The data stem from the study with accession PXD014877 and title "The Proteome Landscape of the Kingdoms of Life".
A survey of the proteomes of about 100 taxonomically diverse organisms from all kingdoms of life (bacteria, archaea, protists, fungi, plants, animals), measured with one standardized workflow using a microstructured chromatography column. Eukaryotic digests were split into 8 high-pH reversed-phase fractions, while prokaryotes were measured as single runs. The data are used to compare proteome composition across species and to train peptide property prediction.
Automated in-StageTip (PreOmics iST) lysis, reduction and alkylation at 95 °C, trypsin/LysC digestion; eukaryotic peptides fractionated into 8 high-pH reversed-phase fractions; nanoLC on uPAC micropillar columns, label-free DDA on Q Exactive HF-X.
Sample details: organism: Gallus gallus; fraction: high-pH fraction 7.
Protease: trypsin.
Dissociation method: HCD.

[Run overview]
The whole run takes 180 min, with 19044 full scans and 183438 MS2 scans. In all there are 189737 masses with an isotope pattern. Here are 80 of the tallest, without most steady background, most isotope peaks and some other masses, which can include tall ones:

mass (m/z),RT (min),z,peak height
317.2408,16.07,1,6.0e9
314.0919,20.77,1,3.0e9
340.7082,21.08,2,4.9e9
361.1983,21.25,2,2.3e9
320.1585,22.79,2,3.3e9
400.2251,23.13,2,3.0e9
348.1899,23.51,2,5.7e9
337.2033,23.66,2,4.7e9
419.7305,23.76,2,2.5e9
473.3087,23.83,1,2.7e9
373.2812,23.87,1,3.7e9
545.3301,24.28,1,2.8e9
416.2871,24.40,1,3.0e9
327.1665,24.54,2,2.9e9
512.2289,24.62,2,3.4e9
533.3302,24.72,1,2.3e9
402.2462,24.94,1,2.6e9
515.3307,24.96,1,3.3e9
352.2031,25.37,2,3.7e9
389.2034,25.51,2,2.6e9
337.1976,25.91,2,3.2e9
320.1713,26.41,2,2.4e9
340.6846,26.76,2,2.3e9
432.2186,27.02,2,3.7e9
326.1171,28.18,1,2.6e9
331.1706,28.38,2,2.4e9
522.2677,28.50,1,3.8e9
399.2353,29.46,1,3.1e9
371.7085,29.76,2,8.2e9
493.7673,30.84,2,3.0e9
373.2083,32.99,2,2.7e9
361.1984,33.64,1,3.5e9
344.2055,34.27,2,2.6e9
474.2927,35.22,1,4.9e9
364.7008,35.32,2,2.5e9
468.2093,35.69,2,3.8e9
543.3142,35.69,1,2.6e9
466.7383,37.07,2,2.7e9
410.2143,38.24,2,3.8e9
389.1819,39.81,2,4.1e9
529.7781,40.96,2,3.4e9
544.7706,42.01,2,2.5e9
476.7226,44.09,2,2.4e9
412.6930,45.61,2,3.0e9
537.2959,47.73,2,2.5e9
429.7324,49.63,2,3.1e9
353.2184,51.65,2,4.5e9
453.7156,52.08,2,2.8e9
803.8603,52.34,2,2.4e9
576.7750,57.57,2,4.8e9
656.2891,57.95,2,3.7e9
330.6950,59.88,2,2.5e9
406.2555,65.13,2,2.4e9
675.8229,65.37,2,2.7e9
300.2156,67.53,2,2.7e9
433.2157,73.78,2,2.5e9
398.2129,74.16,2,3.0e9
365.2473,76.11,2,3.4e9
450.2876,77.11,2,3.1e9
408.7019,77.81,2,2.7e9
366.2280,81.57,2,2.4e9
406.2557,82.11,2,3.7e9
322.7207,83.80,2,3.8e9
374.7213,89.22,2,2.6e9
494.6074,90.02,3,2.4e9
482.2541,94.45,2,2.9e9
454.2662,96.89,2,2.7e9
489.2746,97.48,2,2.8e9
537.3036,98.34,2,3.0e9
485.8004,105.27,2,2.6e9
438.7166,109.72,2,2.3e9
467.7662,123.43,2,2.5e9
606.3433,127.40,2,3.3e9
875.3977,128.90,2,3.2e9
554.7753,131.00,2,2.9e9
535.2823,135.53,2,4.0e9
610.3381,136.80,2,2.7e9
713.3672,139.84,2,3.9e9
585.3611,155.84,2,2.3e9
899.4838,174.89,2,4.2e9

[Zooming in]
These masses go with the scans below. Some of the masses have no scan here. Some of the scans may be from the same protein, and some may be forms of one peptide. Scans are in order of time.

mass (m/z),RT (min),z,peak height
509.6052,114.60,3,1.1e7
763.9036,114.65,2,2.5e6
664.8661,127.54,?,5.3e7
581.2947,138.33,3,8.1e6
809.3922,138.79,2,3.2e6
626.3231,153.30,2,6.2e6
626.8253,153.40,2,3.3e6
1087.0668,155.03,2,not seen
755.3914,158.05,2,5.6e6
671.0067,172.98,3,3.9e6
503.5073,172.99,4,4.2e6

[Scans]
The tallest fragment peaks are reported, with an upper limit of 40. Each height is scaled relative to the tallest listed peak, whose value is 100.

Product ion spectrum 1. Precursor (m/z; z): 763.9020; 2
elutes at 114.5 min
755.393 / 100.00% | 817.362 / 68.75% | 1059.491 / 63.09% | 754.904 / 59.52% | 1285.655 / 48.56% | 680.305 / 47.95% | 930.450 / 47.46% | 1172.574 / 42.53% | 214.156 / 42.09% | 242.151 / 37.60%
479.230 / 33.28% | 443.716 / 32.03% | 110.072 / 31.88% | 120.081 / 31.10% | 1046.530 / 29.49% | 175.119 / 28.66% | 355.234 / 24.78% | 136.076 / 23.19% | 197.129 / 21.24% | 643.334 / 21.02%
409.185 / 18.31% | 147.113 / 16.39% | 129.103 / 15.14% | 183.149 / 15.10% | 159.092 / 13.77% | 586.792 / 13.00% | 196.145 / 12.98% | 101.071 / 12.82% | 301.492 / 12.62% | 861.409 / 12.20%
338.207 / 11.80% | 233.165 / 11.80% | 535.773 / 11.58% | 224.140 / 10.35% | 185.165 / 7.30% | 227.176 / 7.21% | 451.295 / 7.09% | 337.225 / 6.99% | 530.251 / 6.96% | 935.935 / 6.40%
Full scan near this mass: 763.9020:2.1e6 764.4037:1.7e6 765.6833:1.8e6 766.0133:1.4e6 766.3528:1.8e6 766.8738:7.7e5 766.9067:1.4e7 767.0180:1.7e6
Ranked matches: {"QILIELHGMTSER": "99%"}
Peaks accounted for: 101.071: a1+, 110.072: immonium H, 175.119: y1+, 214.156: a2+, 224.140: b2-H2O+, 227.176: internal IL, 242.151: b2+, 337.225: b3-H2O+, 338.207: b3-NH3+, 355.234: b3+, 409.185: y7++, 451.295: b4-NH3+, 530.251: y9++, 586.792: y10++, 643.334: y11++, 680.305: y6+, 754.904: parent-H2O++, 755.393: parent-NH3++, 817.362: y7+, 930.450: y8+, 1059.491: y9+, 1172.574: y10+, 1285.655: y11+

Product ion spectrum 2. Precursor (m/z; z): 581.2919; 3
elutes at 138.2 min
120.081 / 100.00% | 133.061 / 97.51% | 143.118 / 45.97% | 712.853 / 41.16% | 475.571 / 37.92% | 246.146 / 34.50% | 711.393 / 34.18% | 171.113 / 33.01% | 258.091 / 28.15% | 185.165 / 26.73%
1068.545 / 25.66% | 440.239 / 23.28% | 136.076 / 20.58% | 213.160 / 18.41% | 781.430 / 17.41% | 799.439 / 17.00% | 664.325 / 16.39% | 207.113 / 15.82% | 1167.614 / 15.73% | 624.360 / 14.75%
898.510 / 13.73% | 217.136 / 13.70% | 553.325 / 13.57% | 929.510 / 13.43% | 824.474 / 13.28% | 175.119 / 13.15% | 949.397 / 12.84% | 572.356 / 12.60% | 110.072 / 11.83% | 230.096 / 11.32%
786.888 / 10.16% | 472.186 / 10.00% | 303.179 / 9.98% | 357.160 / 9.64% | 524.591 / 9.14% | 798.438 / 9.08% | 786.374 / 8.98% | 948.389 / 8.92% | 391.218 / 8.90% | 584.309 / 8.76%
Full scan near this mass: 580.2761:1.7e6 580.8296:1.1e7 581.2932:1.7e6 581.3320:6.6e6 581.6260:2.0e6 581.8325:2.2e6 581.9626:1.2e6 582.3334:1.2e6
Ranked matches: {"AVFPC[Carbamidomethyl]VDELSALHQR": "99%"}
Peaks accounted for: 110.072: immonium H, 120.081: immonium F, 143.118: a2+, 171.113: b2+, 175.119: y1+, 230.096: internal PC[Carbamidomethyl]-CO, 258.091: internal PC[Carbamidomethyl], 303.179: y2+, 357.160: internal PC[Carbamidomethyl]V, 440.239: y3+, 472.186: internal PC[Carbamidomethyl]VD, 475.571: y12+++, 524.591: y13+++, 553.325: y4+, 584.309: y10++, 624.360: y5+, 664.325: y11++, 711.393: y6+, 712.853: y12++, 824.474: y7+, 1068.545: y9+, 1167.614: y10+

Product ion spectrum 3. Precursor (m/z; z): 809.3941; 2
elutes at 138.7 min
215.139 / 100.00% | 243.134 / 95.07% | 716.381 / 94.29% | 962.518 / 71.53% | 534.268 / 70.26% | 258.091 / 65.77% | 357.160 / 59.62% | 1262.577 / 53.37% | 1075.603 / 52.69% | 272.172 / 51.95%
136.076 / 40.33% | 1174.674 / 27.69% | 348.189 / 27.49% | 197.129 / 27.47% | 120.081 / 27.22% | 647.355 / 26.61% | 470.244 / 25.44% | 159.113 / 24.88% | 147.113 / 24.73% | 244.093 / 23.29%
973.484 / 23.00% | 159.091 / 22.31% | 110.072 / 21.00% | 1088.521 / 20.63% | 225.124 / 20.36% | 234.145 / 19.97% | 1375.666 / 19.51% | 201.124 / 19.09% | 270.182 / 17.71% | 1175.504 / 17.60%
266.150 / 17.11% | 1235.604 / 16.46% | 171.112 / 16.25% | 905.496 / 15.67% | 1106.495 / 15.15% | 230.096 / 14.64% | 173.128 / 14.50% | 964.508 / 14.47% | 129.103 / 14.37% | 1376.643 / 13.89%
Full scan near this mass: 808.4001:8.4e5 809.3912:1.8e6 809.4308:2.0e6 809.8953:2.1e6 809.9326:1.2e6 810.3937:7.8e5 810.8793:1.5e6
Ranked matches: {"ELISSDYYIWNSK": "99%"}
Peaks accounted for: 129.103: y1-H2O+, 136.076: immonium Y, 147.113: y1+, 159.091: immonium W, 173.128: internal IS-CO, 201.124: internal IS, 215.139: a2+, 225.124: b2-H2O+, 234.145: y2+, 243.134: b2+, 348.189: y3+, 534.268: y4+, 647.355: y5+, 973.484: y7+, 1088.521: y8+, 1262.577: y10+, 1375.666: y11+

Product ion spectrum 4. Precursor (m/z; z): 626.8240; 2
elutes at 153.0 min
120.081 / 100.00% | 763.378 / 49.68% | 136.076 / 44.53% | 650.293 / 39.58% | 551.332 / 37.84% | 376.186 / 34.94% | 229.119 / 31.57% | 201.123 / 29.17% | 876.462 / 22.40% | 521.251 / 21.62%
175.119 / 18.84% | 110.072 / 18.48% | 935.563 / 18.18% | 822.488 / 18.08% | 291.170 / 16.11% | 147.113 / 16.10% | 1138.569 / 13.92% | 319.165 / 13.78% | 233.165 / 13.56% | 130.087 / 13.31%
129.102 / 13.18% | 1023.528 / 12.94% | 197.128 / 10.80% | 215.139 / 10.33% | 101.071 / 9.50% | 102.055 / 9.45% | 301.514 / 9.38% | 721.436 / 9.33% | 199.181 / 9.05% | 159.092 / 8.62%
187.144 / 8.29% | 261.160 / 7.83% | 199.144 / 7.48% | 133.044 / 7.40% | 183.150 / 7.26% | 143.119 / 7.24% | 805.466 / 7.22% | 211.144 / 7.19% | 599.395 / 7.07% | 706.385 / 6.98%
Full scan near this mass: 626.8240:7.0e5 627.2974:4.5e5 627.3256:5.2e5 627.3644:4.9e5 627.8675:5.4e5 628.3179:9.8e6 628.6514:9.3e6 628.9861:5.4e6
Ranked matches: {"IDFLLEVC[Carbamidomethyl]SR via the M+1 peak": "99%"}
Peaks accounted for: 102.055: immonium E, 120.081: immonium F, 133.044: immonium C(cam), 175.119: y1+, 201.123: a2+, 229.119: b2+, 233.165: internal FL-CO, 261.160: internal FL, 376.186: b3+, 521.251: y4+, 650.293: y5+, 763.378: y6+, 876.462: y7+, 1023.528: y8+, 1138.569: y9+

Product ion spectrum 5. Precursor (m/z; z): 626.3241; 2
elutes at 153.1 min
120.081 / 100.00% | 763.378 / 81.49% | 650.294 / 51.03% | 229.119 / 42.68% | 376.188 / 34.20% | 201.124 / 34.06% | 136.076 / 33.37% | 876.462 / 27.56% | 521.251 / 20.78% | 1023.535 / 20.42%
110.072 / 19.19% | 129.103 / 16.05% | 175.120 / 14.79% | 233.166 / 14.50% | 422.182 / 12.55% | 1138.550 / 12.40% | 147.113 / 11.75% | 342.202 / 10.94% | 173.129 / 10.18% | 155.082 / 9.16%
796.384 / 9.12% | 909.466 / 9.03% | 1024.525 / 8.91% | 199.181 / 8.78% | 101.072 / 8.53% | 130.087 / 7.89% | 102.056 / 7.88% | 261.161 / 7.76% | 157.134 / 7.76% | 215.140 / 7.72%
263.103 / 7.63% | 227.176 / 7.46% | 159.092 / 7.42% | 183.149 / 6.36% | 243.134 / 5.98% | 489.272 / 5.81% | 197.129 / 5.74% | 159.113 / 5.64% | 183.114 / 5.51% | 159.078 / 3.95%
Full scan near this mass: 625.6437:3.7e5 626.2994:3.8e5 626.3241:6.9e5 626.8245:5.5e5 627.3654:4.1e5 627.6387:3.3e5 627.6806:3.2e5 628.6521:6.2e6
Ranked matches: {"IDFLLEVC[Carbamidomethyl]SR": "99%"}
Peaks accounted for: 102.056: immonium E, 120.081: immonium F, 175.120: y1+, 199.181: internal LL-CO, 201.124: a2+, 215.140: internal LE-CO, 227.176: internal LL, 229.119: b2+, 233.166: internal FL-CO, 243.134: internal LE, 261.161: internal FL, 263.103: internal DF, 342.202: internal LEV, 376.188: b3+, 422.182: y3+, 489.272: b4+, 521.251: y4+, 650.294: y5+, 763.378: y6+, 876.462: y7+, 1023.535: y8+, 1138.550: y9+

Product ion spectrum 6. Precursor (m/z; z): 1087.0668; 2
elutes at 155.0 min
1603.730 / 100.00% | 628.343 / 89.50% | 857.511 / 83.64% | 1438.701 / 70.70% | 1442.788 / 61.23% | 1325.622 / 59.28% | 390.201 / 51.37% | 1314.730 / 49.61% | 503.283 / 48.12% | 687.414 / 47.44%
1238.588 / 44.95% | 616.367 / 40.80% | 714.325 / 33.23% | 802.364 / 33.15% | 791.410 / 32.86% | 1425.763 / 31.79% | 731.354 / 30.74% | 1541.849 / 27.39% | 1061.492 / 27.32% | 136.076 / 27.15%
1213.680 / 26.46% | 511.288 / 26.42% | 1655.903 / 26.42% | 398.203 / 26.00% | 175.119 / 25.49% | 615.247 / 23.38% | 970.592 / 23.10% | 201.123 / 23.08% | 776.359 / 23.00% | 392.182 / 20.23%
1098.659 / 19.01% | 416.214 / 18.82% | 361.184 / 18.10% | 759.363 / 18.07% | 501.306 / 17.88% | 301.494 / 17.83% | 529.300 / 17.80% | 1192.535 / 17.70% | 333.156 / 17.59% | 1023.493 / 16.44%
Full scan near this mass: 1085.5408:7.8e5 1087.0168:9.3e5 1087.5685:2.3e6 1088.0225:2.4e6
Ranked matches: {"FGQGQNVQTDQIGLALLNEK": "99%"}
Peaks accounted for: 333.156: b3+, 390.201: y3+, 503.283: y4+, 615.247: b6-NH3+, 616.367: y5+, 687.414: y6+, 714.325: b7-NH3+, 731.354: b7+, 857.511: y8+, 970.592: y9+, 1098.659: y10+, 1213.680: y11+, 1314.730: y12+, 1425.763: y13-NH3+, 1442.788: y13+, 1541.849: y14+, 1655.903: y15+

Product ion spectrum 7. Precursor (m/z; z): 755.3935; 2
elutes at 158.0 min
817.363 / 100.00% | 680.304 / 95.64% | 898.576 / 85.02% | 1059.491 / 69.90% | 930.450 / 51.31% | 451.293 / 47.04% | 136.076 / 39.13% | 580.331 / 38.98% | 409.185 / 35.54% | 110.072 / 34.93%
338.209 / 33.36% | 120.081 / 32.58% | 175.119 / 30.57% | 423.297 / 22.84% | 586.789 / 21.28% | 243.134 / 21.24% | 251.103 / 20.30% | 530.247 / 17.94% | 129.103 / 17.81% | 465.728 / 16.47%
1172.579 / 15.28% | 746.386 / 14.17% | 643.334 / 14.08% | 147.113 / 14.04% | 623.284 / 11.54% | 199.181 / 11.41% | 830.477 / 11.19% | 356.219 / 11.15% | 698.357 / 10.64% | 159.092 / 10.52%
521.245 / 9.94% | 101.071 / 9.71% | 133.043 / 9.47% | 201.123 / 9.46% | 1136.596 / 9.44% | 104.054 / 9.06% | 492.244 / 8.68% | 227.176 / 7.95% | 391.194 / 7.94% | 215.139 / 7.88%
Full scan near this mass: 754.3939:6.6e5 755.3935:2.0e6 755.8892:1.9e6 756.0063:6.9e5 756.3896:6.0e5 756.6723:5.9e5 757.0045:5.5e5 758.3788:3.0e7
Relative to scan 1, the neutral mass is about 17.02 Da lighter. Recurring here: that scan's y7+, y7++, y8+, y9+, y9++, y10+, y10++ and y11++. Moved by the same mass: scan 1's b3+ to 338.209.
Ranked matches: {"[Gln->pyro-Glu]-QILIELHGMTSER": "99%"}
Peaks accounted for: 101.071: immonium Q, 104.054: immonium M, 110.072: immonium H, 175.119: y1+, 199.181: internal IL-CO, 215.139: internal IE-CO, 227.176: internal IL, 243.134: internal IE, 338.209: b3+, 356.219: internal LIE, 391.194: y3+, 409.185: y7++, 423.297: a4+, 451.293: b4+, 465.728: y8++, 492.244: y4+, 521.245: y9-H2O++, 530.247: y9++, 580.331: b5+, 586.789: y10++, 623.284: y5+, 643.334: y11++, 680.304: y6+, 746.386: parent-H2O++, 817.363: y7+, 830.477: b7+, 930.450: y8+, 1059.491: y9+, 1172.579: y10+

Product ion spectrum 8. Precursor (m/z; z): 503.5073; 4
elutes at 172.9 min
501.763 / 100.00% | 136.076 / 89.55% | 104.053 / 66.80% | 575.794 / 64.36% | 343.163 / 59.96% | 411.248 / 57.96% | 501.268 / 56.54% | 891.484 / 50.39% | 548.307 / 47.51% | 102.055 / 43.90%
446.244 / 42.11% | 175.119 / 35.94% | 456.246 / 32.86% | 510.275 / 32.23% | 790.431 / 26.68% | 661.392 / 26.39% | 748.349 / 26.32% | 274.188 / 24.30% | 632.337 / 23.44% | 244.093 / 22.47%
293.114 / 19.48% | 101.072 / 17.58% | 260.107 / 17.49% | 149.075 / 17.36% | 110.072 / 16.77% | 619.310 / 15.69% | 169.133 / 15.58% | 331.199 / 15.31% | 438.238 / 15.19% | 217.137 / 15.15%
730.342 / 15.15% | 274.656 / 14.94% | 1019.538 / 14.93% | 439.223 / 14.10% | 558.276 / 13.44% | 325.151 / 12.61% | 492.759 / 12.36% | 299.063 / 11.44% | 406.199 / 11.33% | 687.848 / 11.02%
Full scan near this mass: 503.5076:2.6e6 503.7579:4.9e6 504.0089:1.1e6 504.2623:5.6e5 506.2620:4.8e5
Ranked matches: {"QDVIYELMQTELHHVR": "99%"}
Peaks accounted for: 101.072: a1+, 102.055: immonium E, 104.053: immonium M, 110.072: immonium H, 136.076: immonium Y, 175.119: y1+, 244.093: b2+, 260.107: internal MQ, 274.188: y2+, 274.656: y4++, 293.114: internal YE, 325.151: b3-H2O+, 331.199: y5++, 343.163: b3+, 406.199: internal IYE, 411.248: y3+, 438.238: b4-H2O+, 439.223: b4-NH3+, 446.244: y7++, 456.246: b4+, 501.268: y8-H2O++, 501.763: y8-NH3++, 510.275: y8++, 548.307: y4+, 575.794: y9++, 619.310: b5+, 632.337: y10++, 661.392: y5+, 687.848: y11-H2O++, 730.342: b6-H2O+, 748.349: b6+, 790.431: y6+, 891.484: y7+, 1019.538: y8+

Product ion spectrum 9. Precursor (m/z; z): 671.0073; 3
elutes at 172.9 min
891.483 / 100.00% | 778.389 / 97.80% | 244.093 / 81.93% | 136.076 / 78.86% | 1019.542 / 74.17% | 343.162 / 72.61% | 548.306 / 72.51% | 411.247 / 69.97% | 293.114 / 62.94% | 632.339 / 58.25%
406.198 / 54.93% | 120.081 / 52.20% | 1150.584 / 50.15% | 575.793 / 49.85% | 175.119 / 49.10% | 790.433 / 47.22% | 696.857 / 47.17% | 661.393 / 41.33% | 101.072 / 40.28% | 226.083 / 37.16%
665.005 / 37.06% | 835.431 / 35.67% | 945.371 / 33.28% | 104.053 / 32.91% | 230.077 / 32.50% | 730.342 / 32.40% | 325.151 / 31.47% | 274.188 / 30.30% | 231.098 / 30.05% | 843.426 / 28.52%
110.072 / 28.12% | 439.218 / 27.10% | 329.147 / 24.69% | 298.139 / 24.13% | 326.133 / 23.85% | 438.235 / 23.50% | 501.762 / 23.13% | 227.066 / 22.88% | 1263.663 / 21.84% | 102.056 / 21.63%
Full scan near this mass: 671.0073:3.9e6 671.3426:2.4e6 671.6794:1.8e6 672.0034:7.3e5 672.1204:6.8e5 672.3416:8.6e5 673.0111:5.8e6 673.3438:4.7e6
Same neutral mass as scan 8, at another charge and at about the same time. The peaks in common include that scan's y3+, y4+, y5+, y6+, y7+, y8+, y9++ and y10++.
Ranked matches: {"QDVIYELMQTELHHVR": "99%"}
Peaks accounted for: 101.072: a1+, 102.056: immonium E, 104.053: immonium M, 110.072: immonium H, 136.076: immonium Y, 175.119: y1+, 226.083: b2-H2O+, 227.066: b2-NH3+, 231.098: internal TE, 244.093: b2+, 274.188: y2+, 293.114: internal YE, 325.151: b3-H2O+, 326.133: b3-NH3+, 343.162: b3+, 406.198: internal IYE, 411.247: y3+, 438.235: b4-H2O+, 439.218: b4-NH3+, 501.762: y8-NH3++, 548.306: y4+, 575.793: y9++, 632.339: y10++, 661.393: y5+, 665.005: parent-H2O+++, 696.857: y11++, 730.342: b6-H2O+, 778.389: y12++, 790.433: y6+, 843.426: b7-H2O+, 891.483: y7+, 1019.542: y8+, 1150.584: y9+, 1263.663: y10+

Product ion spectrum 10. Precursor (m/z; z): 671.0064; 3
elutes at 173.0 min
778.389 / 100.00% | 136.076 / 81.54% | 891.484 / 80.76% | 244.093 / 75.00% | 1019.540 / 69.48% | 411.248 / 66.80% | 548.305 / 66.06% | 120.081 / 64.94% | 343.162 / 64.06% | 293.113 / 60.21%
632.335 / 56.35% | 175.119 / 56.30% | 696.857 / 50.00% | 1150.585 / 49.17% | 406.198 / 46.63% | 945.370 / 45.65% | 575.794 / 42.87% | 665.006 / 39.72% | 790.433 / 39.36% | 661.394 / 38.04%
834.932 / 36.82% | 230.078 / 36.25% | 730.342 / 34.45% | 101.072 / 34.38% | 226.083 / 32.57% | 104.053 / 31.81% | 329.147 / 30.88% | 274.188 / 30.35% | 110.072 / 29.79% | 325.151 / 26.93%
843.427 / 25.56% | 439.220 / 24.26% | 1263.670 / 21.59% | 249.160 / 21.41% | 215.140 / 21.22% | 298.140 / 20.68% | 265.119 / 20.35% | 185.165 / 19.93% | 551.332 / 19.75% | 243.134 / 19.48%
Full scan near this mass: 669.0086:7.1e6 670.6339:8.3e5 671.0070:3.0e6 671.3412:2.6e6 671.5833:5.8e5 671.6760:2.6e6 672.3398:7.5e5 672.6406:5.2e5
Same precursor as scan 9 and at about the same time. Recurring here: that scan's y7+, y8+, y9+, y9++, y10+, y10++, y11++ and y12++.
Ranked matches: {"QDVIYELMQTELHHVR": "99%"}
Peaks accounted for: 101.072: a1+, 104.053: immonium M, 110.072: immonium H, 136.076: immonium Y, 175.119: y1+, 215.140: internal EL-CO, 226.083: b2-H2O+, 243.134: internal EL, 244.093: b2+, 265.119: internal YE-CO, 274.188: y2+, 293.113: internal YE, 325.151: b3-H2O+, 343.162: b3+, 406.198: internal IYE, 411.248: y3+, 439.220: b4-NH3+, 548.305: y4+, 575.794: y9++, 632.335: y10++, 661.394: y5+, 665.006: parent-H2O+++, 696.857: y11++, 730.342: b6-H2O+, 778.389: y12++, 790.433: y6+, 834.932: y13++, 843.427: b7-H2O+, 891.484: y7+, 1019.540: y8+, 1150.585: y9+, 1263.670: y10+

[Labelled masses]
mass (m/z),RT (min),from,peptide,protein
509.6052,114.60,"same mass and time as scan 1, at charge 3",QILIELHGMTSER,INTS8
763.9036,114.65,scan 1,QILIELHGMTSER,INTS8
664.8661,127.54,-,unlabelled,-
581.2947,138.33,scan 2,AVFPC[Carbamidomethyl]VDELSALHQR,ARHGEF2
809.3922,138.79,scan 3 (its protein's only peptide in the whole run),ELISSDYYIWNSK,AP5M1 (rests on one peptide)
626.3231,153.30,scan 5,IDFLLEVC[Carbamidomethyl]SR,INTS8
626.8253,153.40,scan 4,IDFLLEVC[Carbamidomethyl]SR via the M+1 peak,INTS8
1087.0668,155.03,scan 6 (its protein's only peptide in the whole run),FGQGQNVQTDQIGLALLNEK,PUS7L (rests on one peptide)
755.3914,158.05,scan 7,[Gln->pyro-Glu]-QILIELHGMTSER,INTS8
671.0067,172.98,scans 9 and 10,QDVIYELMQTELHHVR,ARHGEF2
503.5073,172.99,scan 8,QDVIYELMQTELHHVR,ARHGEF2

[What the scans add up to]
- Scans 1, 4, 5 and 7: 2 peptides of Integrator complex subunit 8 (INTS8, Q75QN2, Homo sapiens). These scans cover residues 415-424 and 527-539 of its 995 residues.
- Scans 2, 8, 9 and 10: 2 peptides of Rho/Rac guanine nucleotide exchange factor 2 (ARHGEF2, A0A8V1A3N6). These scans cover residues 354-369 and 395-409 of its 702 residues.